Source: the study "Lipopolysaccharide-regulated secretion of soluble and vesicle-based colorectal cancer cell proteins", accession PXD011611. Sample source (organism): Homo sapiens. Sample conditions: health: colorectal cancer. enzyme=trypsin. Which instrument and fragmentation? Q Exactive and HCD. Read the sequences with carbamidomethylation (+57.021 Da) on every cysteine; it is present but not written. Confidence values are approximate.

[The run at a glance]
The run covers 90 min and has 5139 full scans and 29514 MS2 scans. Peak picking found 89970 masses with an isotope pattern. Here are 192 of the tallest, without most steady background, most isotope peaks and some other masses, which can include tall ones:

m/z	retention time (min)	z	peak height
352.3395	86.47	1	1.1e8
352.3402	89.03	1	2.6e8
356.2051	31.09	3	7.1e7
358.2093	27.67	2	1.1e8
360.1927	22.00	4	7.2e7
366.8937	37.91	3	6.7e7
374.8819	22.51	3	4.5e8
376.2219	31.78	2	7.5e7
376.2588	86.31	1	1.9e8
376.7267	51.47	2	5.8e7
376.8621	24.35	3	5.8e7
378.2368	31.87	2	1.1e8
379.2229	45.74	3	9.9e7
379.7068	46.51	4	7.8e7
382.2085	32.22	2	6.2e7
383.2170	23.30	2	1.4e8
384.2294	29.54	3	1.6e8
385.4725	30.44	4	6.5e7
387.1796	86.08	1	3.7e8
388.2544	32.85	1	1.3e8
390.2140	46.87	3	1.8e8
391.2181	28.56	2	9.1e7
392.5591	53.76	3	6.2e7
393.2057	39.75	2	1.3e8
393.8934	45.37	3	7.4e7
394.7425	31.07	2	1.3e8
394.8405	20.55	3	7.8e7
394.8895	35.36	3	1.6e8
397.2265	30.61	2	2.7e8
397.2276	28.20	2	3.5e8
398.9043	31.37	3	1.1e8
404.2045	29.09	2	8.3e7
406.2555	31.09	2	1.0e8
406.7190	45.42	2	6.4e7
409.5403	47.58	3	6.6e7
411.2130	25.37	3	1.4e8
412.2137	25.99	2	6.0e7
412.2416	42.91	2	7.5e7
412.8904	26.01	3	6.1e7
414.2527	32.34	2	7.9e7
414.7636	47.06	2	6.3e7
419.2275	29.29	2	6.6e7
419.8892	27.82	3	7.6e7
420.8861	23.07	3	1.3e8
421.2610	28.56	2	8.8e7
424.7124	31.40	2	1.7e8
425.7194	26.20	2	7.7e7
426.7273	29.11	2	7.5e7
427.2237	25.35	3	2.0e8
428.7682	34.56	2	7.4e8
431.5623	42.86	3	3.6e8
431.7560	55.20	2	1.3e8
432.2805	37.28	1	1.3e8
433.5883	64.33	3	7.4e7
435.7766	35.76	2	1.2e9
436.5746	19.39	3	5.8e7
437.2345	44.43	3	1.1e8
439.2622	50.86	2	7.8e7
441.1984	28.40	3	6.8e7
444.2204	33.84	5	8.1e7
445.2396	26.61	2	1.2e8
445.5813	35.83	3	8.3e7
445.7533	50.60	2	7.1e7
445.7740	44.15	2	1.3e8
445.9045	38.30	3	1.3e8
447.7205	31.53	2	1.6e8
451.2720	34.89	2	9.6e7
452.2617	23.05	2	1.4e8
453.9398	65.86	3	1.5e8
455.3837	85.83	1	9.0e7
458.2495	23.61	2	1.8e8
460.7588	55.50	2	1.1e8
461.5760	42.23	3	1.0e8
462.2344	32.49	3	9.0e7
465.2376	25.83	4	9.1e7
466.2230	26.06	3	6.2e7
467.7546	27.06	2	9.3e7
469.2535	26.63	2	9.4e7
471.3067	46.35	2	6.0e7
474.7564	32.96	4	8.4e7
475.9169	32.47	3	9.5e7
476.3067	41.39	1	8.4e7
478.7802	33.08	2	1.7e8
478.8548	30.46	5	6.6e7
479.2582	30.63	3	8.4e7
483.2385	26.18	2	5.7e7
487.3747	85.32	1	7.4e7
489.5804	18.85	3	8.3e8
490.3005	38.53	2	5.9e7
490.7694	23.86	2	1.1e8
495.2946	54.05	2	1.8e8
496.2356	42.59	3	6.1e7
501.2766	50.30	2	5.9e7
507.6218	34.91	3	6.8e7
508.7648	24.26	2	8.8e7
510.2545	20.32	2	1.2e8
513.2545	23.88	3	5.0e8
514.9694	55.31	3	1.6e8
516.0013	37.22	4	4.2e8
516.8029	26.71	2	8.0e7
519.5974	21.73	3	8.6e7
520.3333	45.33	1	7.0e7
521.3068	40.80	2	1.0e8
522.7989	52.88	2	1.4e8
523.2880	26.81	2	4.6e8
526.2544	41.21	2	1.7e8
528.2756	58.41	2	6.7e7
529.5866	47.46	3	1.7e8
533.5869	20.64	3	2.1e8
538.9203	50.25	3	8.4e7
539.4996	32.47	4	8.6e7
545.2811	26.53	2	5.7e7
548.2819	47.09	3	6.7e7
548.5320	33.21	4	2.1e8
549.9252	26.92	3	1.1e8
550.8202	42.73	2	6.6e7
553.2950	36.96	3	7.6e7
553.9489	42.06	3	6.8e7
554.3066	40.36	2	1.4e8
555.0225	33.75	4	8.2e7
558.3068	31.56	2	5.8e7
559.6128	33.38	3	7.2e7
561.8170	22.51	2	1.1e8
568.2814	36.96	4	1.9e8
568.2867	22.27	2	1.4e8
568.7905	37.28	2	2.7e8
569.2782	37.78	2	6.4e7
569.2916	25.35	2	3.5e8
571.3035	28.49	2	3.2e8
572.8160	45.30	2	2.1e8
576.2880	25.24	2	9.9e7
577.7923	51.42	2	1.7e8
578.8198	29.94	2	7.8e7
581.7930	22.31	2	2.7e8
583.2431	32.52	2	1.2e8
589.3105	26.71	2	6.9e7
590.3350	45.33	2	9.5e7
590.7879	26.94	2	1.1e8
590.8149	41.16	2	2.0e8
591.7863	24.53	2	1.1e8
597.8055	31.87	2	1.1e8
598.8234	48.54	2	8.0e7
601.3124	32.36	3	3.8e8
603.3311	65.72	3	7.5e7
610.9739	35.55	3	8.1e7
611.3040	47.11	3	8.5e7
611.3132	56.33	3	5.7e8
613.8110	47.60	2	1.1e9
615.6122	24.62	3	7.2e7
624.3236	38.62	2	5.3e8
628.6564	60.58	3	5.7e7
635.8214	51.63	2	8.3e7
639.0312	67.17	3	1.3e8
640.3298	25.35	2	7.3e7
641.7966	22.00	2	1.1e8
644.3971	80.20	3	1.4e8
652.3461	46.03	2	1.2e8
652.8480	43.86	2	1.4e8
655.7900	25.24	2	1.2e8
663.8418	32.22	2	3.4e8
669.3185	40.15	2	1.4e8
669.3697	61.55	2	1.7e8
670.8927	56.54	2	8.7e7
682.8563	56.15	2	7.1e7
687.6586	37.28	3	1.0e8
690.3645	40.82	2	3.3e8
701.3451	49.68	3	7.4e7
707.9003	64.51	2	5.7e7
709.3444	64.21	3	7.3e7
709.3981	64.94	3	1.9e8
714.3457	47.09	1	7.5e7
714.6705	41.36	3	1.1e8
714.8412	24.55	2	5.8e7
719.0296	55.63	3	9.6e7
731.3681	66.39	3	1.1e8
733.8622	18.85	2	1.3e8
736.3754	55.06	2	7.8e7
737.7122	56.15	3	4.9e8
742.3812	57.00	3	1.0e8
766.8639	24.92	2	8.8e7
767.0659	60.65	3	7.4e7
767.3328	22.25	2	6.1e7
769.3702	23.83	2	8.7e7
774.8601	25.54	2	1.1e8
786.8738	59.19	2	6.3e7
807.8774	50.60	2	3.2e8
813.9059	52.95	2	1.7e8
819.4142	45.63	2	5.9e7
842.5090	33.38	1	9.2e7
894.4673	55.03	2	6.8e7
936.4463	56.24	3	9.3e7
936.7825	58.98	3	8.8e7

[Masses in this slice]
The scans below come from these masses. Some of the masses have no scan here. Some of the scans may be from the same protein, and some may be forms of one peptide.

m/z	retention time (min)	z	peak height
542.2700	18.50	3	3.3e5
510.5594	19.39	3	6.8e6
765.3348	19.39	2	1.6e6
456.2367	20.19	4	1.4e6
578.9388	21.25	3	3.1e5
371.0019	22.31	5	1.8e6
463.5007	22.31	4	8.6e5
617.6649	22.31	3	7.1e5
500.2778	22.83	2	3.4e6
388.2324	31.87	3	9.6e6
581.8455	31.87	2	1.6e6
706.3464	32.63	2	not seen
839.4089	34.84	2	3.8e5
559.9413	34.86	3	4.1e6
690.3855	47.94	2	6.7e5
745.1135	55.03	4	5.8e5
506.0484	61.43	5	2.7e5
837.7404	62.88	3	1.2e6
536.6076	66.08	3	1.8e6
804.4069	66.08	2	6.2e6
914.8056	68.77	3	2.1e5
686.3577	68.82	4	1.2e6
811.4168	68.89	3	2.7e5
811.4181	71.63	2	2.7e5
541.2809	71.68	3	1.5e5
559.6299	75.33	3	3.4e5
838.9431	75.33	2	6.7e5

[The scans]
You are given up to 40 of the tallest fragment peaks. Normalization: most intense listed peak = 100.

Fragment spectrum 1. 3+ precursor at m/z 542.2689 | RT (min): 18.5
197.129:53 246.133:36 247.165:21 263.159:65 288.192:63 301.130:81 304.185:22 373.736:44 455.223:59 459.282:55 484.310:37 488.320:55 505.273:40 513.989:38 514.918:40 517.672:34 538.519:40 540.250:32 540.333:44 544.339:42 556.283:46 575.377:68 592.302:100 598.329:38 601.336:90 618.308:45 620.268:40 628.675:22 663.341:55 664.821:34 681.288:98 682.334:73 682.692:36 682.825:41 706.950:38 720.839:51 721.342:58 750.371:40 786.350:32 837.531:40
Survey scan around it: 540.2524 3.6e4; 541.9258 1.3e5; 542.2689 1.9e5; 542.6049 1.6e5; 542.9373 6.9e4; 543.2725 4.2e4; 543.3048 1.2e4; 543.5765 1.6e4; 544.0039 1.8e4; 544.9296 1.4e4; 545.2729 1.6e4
Best candidate: ALSKQEM[+15.9949]ASASSSQR[+28.0313], 0.35
Fragment ions:
| m/z | ion |
|---|---|
| 505.273 | y4 |
| 592.302 | y5 |
| 663.341 | y6 |
| 720.839 | y13^2+ |
| 721.342 | y13^2+ isotope |
| 750.371 | y7 |

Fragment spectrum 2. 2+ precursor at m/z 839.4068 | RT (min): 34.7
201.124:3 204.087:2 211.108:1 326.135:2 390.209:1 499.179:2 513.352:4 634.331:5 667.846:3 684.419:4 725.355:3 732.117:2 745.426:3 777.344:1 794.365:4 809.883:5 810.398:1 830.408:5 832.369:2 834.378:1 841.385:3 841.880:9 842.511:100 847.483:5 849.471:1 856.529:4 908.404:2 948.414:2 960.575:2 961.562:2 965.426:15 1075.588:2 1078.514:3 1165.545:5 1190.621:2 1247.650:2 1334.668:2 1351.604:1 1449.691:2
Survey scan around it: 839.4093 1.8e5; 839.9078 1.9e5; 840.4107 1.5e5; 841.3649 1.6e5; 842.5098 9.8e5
Best candidate: EVDSGN[+0.9840]DIYGNPIKR, 0.98
Fragment ions:
| m/z | ion |
|---|---|
| 201.124 | a2 |
| 211.108 | b2-H2O |
| 326.135 | b3-H2O |
| 513.352 | y4 |
| 667.846 | y12^2+ |
| 684.419 | y6 |
| 725.355 | y13^2+ |
| 830.408 | precursor-H2O^2+ |
| 847.483 | y7 |
| 960.575 | y8 |
| 1075.588 | y9 |
| 1190.621 | y10 |
| 1247.650 | y11 |
| 1334.668 | y12 |
| 1449.691 | y13 |

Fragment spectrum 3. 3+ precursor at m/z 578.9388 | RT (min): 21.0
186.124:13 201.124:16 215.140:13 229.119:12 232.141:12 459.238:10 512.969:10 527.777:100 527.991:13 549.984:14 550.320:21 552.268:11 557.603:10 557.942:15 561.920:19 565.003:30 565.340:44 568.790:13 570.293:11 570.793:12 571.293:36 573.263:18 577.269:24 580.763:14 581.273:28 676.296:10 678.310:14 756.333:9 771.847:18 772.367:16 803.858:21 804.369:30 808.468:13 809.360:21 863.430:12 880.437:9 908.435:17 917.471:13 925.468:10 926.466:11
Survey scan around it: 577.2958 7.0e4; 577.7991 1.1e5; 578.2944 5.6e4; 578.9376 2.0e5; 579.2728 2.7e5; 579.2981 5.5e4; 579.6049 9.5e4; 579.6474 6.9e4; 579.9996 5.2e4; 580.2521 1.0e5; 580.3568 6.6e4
Best candidate: KPAEDEW[+15.9949]GKTPDAM[+15.9949]K, 0.30
Fragment ions:
| m/z | ion |
|---|---|
| 557.603 | precursor-CH4SO^3+ |
| 557.942 | precursor-CH4SO^3+ isotope |
| 573.263 | precursor-NH3^3+ |
| 577.269 | y5 |
| 678.310 | y6 |
| 803.858 | y14^2+ |
| 863.430 | y8 |

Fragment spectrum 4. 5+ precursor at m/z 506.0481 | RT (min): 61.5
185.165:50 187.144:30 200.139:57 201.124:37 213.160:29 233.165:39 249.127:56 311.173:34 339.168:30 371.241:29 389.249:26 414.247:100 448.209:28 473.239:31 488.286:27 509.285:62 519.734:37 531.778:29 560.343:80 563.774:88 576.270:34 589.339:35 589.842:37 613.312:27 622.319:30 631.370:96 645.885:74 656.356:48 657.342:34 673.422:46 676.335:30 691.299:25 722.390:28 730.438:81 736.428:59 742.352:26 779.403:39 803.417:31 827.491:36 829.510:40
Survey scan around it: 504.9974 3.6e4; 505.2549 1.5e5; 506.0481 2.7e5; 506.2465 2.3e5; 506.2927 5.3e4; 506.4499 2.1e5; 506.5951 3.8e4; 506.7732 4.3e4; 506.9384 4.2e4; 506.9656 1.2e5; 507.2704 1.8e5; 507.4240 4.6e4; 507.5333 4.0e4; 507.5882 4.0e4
Best candidate: GFGFVTYATVEEVDAAM[+15.9949]NARPHK, 0.60
Fragment ions:
| m/z | ion |
|---|---|
| 531.778 | y10-CH4SO^2+ |
| 563.774 | y10^2+ |
| 613.312 | y11^2+ |
| 742.352 | y13^2+ |

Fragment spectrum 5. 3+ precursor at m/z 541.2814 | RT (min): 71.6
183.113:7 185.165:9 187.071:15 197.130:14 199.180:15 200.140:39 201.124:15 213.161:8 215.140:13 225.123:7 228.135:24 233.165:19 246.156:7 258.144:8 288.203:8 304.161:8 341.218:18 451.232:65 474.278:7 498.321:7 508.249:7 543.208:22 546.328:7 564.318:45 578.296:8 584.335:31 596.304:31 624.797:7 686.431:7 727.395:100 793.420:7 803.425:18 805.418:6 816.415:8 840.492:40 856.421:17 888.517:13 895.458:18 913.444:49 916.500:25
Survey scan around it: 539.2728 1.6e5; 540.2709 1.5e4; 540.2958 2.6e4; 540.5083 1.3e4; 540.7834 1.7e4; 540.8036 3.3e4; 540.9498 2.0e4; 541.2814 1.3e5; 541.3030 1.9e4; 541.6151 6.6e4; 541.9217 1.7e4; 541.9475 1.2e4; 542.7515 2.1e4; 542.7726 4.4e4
Best candidate: LGGPE[+14.0157]AGLGEYLFER, 0.85
Fragment ions:
| m/z | ion |
|---|---|
| 200.140 | a3 |
| 228.135 | b3 |
| 304.161 | y2 |
| 451.232 | y3 |
| 564.318 | y4 |
| 578.296 | b7-H2O |
| 596.304 | b7 |
| 856.421 | y6 |
| 895.458 | b10 |
| 913.444 | y7 |

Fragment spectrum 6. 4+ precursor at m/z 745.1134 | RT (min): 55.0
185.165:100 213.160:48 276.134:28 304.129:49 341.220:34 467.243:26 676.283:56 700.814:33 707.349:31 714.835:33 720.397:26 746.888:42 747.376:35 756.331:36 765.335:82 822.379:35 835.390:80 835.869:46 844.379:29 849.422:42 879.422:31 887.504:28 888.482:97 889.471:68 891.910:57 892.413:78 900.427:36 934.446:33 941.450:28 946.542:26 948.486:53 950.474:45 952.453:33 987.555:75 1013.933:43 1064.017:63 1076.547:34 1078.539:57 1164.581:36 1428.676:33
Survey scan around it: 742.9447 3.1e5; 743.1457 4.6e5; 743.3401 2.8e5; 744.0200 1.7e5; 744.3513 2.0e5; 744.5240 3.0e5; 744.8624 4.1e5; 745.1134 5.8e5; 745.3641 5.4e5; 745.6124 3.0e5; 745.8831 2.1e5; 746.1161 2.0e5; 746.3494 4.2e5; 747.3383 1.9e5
Best candidate: LVHCPIETQVLREAEEHQETQCLR via the M+2 peak, 0.85
Fragment ions:
| m/z | ion |
|---|---|
| 185.165 | a2 |
| 213.160 | b2 |
| 341.220 | int(QVL) |
| 700.814 | y11^2+ |
| 720.397 | b6 |
| 756.331 | y12-H2O^2+ |
| 765.335 | y12^2+ |
| 849.422 | b7 |
| 934.446 | y7 |
| 950.474 | b8 |
| 1064.017 | y17^2+ |
| 1076.547 | b18-H2O^2+ |
| 1078.539 | b9 |

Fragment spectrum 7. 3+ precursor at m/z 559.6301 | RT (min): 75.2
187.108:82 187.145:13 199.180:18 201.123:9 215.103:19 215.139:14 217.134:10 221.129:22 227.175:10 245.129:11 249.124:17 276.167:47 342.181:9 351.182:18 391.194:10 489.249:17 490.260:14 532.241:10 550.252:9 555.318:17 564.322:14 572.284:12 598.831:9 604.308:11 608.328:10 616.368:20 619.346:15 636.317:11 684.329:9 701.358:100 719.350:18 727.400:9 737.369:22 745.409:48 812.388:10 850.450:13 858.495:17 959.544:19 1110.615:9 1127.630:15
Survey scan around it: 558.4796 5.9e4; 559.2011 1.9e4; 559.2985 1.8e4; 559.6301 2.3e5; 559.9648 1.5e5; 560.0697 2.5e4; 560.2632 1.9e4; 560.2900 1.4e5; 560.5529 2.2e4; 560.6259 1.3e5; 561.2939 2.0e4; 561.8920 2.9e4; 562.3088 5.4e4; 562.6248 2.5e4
Best candidate: DVTFSPATIENELIK, 0.99
Fragment ions:
| m/z | ion |
|---|---|
| 187.108 | a2 |
| 187.145 | y3^2+ |
| 199.180 | int(LI-CO) |
| 201.123 | int(VT) |
| 215.103 | b2 |
| 215.139 | int(TI) |
| 221.129 | int(TF-CO) |
| 227.175 | int(LI) |
| 249.124 | int(TF) |
| 532.241 | b5-H2O |
| 550.252 | b5 |
| 555.318 | y10-H2O^2+ |
| 564.322 | y10^2+ |
| 598.831 | y11-H2O^2+ |
| 616.368 | y5 |
| 727.400 | y6-H2O |
| 745.409 | y6 |
| 858.495 | y7 |
| 959.544 | y8 |
| 1110.615 | y10-NH3 |
| 1127.630 | y10 |
Probable co-eluting peptide: FPPFFTLQPNVDTR [z=3] - b2 245.129, y2 276.167, b3 342.181, y3 391.194, b4 489.249, y4 490.260, y5 604.308, b5 636.317, y6 701.358, b6 737.369, b7 850.450

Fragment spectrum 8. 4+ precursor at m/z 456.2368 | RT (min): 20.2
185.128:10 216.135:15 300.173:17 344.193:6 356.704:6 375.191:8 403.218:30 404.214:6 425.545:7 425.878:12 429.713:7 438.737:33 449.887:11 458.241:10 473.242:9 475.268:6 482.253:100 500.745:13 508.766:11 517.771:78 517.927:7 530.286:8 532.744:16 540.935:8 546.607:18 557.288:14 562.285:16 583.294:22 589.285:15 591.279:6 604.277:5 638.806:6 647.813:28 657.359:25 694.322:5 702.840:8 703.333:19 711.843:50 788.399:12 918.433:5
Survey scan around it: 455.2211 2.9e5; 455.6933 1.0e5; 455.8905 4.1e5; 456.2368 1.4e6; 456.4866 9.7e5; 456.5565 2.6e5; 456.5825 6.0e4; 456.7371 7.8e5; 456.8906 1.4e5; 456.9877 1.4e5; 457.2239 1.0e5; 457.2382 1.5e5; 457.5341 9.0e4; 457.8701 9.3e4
Best candidate: ALSKQEMASASSSQR[+14.0157]GR[+14.0157], 0.80
Fragment ions:
| m/z | ion |
|---|---|
| 185.128 | b2 |
| 216.135 | int(SK) |
| 344.193 | int(SKQ) |
| 403.218 | y7^2+ |
| 438.737 | y8^2+ |
| 482.253 | y9^2+ |
| 500.745 | b10-NH3^2+ |
| 508.766 | y10-H2O^2+ |
| 517.771 | y10^2+ |
| 546.607 | y15^3+ |
| 583.294 | y11^2+ |
| 638.806 | y12-H2O^2+ |
| 647.813 | y12^2+ |
| 657.359 | b6 |
| 702.840 | y13-H2O^2+ |
| 703.333 | y13-NH3^2+ |
| 711.843 | y13^2+ |
| 788.399 | b7 |

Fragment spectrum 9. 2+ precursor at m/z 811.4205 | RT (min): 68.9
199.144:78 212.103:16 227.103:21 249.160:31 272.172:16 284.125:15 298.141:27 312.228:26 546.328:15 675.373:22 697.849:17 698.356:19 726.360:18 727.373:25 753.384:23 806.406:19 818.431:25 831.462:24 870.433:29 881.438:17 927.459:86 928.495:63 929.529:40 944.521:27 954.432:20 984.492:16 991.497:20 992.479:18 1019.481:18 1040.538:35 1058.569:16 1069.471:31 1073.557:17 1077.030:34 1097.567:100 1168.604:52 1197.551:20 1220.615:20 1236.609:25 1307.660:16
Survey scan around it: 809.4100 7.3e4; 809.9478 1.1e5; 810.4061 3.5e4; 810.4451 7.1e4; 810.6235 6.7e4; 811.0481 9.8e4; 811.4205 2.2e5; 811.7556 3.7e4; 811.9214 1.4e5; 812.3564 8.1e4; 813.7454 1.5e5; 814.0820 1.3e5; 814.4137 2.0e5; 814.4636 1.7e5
Best candidate: LGGPEAGLGE[+14.0157]YLFER, 0.85
Fragment ions:
| m/z | ion |
|---|---|
| 212.103 | int(GGP) |
| 284.125 | int(GPE) |
| 298.141 | int(PEA) |
| 697.849 | y12^2+ |
| 698.356 | y12^2+ isotope |
| 726.360 | y13^2+ |
| 727.373 | y5 |
| 870.433 | y6 |
| 927.459 | y7 |
| 1040.538 | y8 |
| 1097.567 | y9 |
| 1168.604 | y10 |

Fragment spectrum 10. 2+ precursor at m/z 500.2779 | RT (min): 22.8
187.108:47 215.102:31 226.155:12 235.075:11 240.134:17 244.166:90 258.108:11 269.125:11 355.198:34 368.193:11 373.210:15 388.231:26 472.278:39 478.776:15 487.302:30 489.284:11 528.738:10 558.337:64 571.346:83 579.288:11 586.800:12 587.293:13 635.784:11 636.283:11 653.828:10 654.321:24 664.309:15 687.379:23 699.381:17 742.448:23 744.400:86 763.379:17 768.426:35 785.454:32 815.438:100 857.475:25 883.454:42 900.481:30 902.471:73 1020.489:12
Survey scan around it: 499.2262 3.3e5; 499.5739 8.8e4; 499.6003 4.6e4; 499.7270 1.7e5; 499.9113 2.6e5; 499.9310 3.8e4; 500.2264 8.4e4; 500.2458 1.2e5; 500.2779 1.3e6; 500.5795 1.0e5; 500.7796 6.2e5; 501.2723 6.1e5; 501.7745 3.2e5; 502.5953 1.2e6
Best candidate: VDGR[+0.9840]VVEPK, 0.90
Fragment ions:
| m/z | ion |
|---|---|
| 187.108 | a2 |
| 215.102 | b2 |
| 226.155 | y2-H2O |
| 244.166 | y2 |
| 355.198 | y3-H2O |
| 373.210 | y3 |
| 472.278 | y4 |
| 571.346 | y5 |
| 768.426 | y7-NH3 |
| 785.454 | y7 |
| 883.454 | y8-NH3 |
| 900.481 | y8 |

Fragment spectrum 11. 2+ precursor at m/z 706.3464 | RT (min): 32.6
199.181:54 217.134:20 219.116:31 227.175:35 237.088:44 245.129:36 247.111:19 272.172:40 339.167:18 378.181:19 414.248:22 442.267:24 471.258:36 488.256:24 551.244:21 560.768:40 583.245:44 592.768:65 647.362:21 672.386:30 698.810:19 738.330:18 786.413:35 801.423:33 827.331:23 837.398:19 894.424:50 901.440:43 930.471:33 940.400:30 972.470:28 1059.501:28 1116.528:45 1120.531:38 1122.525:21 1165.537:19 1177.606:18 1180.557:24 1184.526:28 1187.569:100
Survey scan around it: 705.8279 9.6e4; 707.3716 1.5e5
Best candidate: VKPFICTM[+15.9949]PM[+15.9949]R, 0.90
Fragment ions:
| m/z | ion |
|---|---|
| 560.768 | y9-CH4SO^2+ |
| 592.768 | y9^2+ |
| 827.331 | y6 |
| 940.400 | y7 |
| 1120.531 | y9-CH4SO |
| 1184.526 | y9 |

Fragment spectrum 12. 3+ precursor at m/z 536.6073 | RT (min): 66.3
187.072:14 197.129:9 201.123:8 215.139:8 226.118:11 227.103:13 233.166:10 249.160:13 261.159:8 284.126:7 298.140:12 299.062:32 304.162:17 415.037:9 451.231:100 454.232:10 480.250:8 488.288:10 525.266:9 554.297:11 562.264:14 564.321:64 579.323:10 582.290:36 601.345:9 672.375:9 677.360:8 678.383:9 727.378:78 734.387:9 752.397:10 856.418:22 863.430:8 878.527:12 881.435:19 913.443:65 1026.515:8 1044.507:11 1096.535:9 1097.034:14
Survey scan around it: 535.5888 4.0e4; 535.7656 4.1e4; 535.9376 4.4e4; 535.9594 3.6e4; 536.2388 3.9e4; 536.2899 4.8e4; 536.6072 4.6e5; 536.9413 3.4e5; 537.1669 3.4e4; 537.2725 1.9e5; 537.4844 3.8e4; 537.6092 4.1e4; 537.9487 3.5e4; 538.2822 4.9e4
Against scan 5, this peptide measures about 14.02 Da lighter. The peaks in common include that scan's y2, y3, y4, y6 and y7. Moved by the same mass: scan 5's b7 to 582.290, b10 to 881.435.
Best candidate: LGGPEAGLGEYLFER, 0.99
Fragment ions:
| m/z | ion |
|---|---|
| 187.072 | int(GE) |
| 226.118 | y3^2+ |
| 227.103 | int(PE) |
| 233.166 | int(LF-CO) |
| 261.159 | int(LF) |
| 284.126 | int(GPE) |
| 298.140 | int(PEA) |
| 304.162 | y2 |
| 451.231 | y3 |
| 454.232 | b5 |
| 525.266 | b6 |
| 554.297 | a7 |
| 564.321 | y4 |
| 582.290 | b7 |
| 677.360 | b8-H2O |
| 727.378 | y5 |
| 734.387 | b9-H2O |
| 752.397 | b9 |
| 856.418 | y6 |
| 863.430 | b10-H2O |
| 881.435 | b10 |
| 913.443 | y7 |
| 1026.515 | y8 |
| 1044.507 | b11 |

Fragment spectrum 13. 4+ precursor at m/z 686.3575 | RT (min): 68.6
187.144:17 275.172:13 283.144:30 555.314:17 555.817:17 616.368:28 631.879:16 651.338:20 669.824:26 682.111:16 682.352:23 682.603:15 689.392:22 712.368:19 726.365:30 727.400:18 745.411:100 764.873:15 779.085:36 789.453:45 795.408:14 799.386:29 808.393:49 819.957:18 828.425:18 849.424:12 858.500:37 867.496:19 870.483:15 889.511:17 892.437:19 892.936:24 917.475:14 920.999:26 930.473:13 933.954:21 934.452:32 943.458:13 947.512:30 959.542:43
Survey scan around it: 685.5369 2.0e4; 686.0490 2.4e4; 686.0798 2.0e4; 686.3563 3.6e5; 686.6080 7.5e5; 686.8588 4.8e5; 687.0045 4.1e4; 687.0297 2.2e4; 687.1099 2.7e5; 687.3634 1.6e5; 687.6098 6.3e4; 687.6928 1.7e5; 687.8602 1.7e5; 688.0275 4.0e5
Relative to scan 7, the neutral mass is about 1065.53 Da heavier. The peaks in common include that scan's y3^2+, y5, y6, y7 and y8.
Best candidate: FYQDLKDRDVTFSPATIENELIK, 0.90
Fragment ions:
| m/z | ion |
|---|---|
| 187.144 | y3^2+ |
| 283.144 | a2 |
| 555.314 | y10-H2O^2+ |
| 555.817 | y10-H2O^2+ isotope |
| 616.368 | y5 |
| 727.400 | y6-H2O |
| 745.411 | y6 |
| 764.873 | b12^2+ |
| 795.408 | b6 |
| 799.386 | b13-H2O^2+ |
| 808.393 | b13^2+ |
| 858.500 | y7 |
| 892.437 | b15^2+ |
| 892.936 | b15^2+ isotope |
| 933.954 | b16-H2O^2+ |
| 934.452 | b16-NH3^2+ |
| 959.542 | y8 |

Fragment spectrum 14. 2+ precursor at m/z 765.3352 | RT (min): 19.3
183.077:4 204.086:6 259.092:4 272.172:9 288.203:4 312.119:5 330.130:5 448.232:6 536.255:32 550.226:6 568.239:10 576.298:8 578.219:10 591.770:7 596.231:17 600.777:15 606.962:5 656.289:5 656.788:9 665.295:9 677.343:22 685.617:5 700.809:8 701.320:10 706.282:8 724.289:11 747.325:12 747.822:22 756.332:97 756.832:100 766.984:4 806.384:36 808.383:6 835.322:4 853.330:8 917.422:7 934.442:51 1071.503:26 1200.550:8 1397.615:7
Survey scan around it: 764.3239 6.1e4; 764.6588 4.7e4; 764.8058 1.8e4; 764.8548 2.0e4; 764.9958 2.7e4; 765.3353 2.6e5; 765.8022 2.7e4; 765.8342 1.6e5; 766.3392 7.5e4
Best candidate: EAEEHQETQCLR, 0.99
Fragment ions:
| m/z | ion |
|---|---|
| 183.077 | b2-H2O |
| 259.092 | int(EE) |
| 288.203 | y2 |
| 312.119 | b3-H2O |
| 330.130 | b3 |
| 448.232 | y3 |
| 536.255 | y8^2+ |
| 568.239 | a5 |
| 576.298 | y4 |
| 578.219 | b5-H2O |
| 591.770 | y9-H2O^2+ |
| 596.231 | b5 |
| 600.777 | y9^2+ |
| 656.289 | y10-H2O^2+ |
| 656.788 | y10-NH3^2+ |
| 665.295 | y10^2+ |
| 677.343 | y5 |
| 700.809 | y11^2+ |
| 706.282 | b6-H2O |
| 724.289 | b6 |
| 756.332 | precursor-H2O^2+ |
| 756.832 | precursor-NH3^2+ |
| 806.384 | y6 |
| 835.322 | b7-H2O |
| 853.330 | b7 |
| 917.422 | y7-NH3 |
| 934.442 | y7 |
| 1071.503 | y8 |
| 1200.550 | y9 |

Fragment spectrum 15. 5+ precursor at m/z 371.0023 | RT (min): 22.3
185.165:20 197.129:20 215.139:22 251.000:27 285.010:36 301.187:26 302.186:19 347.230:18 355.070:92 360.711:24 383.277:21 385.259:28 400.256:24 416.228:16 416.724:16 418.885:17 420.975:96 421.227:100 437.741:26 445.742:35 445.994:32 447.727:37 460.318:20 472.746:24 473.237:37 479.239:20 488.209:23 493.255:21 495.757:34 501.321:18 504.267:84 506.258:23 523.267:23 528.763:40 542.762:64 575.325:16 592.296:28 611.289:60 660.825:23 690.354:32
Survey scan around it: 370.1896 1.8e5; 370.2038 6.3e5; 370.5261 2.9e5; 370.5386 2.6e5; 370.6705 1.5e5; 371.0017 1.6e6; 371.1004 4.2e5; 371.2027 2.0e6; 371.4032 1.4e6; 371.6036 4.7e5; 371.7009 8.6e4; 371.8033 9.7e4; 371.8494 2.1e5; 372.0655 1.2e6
Best candidate: AVSREDSQRPGAHLTVK, 0.90
Fragment ions:
| m/z | ion |
|---|---|
| 347.230 | y3 |
| 418.885 | b12^3+ |
| 460.318 | y4 |
| 506.258 | b9-H2O^2+ |
| 592.296 | b11^2+ |

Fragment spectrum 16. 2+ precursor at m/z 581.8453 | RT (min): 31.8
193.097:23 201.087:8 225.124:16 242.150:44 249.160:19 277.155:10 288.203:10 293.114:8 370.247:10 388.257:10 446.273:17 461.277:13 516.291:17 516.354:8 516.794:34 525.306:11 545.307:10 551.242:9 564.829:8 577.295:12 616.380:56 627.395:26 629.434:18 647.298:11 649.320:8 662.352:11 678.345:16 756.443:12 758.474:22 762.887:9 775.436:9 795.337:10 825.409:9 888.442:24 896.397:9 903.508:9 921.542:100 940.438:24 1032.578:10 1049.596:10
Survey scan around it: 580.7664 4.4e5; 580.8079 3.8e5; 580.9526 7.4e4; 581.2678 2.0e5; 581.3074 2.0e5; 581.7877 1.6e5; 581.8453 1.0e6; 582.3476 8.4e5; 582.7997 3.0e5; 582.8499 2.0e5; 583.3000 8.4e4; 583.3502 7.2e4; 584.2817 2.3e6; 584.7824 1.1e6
Best candidate: IQYEIKQIK, 0.99
Fragment ions:
| m/z | ion |
|---|---|
| 225.124 | b2-NH3 |
| 242.150 | b2 |
| 293.114 | int(YE) |
| 370.247 | y3-H2O |
| 388.257 | y3 |
| 461.277 | y7^2+ |
| 516.291 | y8-H2O^2+ |
| 516.354 | y4 |
| 516.794 | y8-NH3^2+ |
| 525.306 | y8^2+ |
| 629.434 | y5 |
| 758.474 | y6 |
| 775.436 | b6 |
| 903.508 | b7 |
| 921.542 | y7 |
| 1032.578 | y8-NH3 |
| 1049.596 | y8 |

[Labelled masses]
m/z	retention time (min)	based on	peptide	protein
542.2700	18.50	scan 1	ALSKQEM[+15.9949]ASASSSQR[+28.0313] (only a guess)	HNRNPA1 (or a close relative), if the peptide is right
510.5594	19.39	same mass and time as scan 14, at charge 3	EAEEHQETQCLR	RARRES2
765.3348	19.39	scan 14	EAEEHQETQCLR	RARRES2
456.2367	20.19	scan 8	ALSKQEMASASSSQR[+14.0157]GR[+14.0157] (uncertain)	HNRNPA1 (or a close relative), if the peptide is right
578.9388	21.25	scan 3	KPAEDEW[+15.9949]GKTPDAM[+15.9949]K (only a guess)	FTL, if the peptide is right
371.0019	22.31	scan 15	AVSREDSQRPGAHLTVK	HNRNPA1 (or a close relative)
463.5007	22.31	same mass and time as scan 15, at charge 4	AVSREDSQRPGAHLTVK	HNRNPA1 (or a close relative)
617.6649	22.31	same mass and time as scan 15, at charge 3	AVSREDSQRPGAHLTVK	HNRNPA1 (or a close relative)
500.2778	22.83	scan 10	VDGR[+0.9840]VVEPK	HNRNPA1 (or a close relative)
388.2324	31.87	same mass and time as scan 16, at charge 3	IQYEIKQIK	TIMP2
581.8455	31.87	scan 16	IQYEIKQIK	TIMP2
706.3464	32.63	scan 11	VKPFICTM[+15.9949]PM[+15.9949]R	CFAP20
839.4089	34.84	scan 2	EVDSGN[+0.9840]DIYGNPIKR	TIMP2
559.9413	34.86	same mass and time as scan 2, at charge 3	EVDSGN[+0.9840]DIYGNPIKR	TIMP2
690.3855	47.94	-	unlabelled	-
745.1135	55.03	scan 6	LVHCPIETQVLREAEEHQETQCLR via the M+2 peak	RARRES2
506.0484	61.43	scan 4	GFGFVTYATVEEVDAAM[+15.9949]NARPHK (uncertain)	HNRNPA1 (or a close relative), if the peptide is right
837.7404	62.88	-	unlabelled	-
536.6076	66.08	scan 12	LGGPEAGLGEYLFER	FTL
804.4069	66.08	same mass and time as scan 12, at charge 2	LGGPEAGLGEYLFER	FTL
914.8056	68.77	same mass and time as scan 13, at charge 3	FYQDLKDRDVTFSPATIENELIK	MANF
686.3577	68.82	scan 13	FYQDLKDRDVTFSPATIENELIK	MANF
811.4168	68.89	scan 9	LGGPEAGLGE[+14.0157]YLFER	FTL
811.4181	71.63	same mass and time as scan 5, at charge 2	LGGPE[+14.0157]AGLGEYLFER	FTL
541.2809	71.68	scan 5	LGGPE[+14.0157]AGLGEYLFER	FTL
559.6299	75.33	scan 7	DVTFSPATIENELIK	MANF
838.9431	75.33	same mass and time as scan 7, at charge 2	DVTFSPATIENELIK	MANF

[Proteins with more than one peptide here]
- Scans 2 and 16: 2 peptides of Metalloproteinase inhibitor 2 (TIMP2, P16035). These scans cover residues 54-77 of its 220 residues.
- Scans 6 and 14: 2 peptides of Retinoic acid receptor responder protein 2 (RARRES2, Q99969). These scans cover residues 114-137 of its 163 residues.
- Scans 7 and 13: 2 peptides of Mesencephalic astrocyte-derived neurotrophic factor (MANF, P55145). These scans cover residues 40-62 of its 182 residues.
- Scans 10 and 15: 2 peptides of Heterogeneous nuclear ribonucleoprotein A1 (HNRNPA1, P09651). These scans cover residues 79-87 and 89-105 of its 372 residues. Each could also come from a close relative. Scans 1, 4 and 8 may belong here too.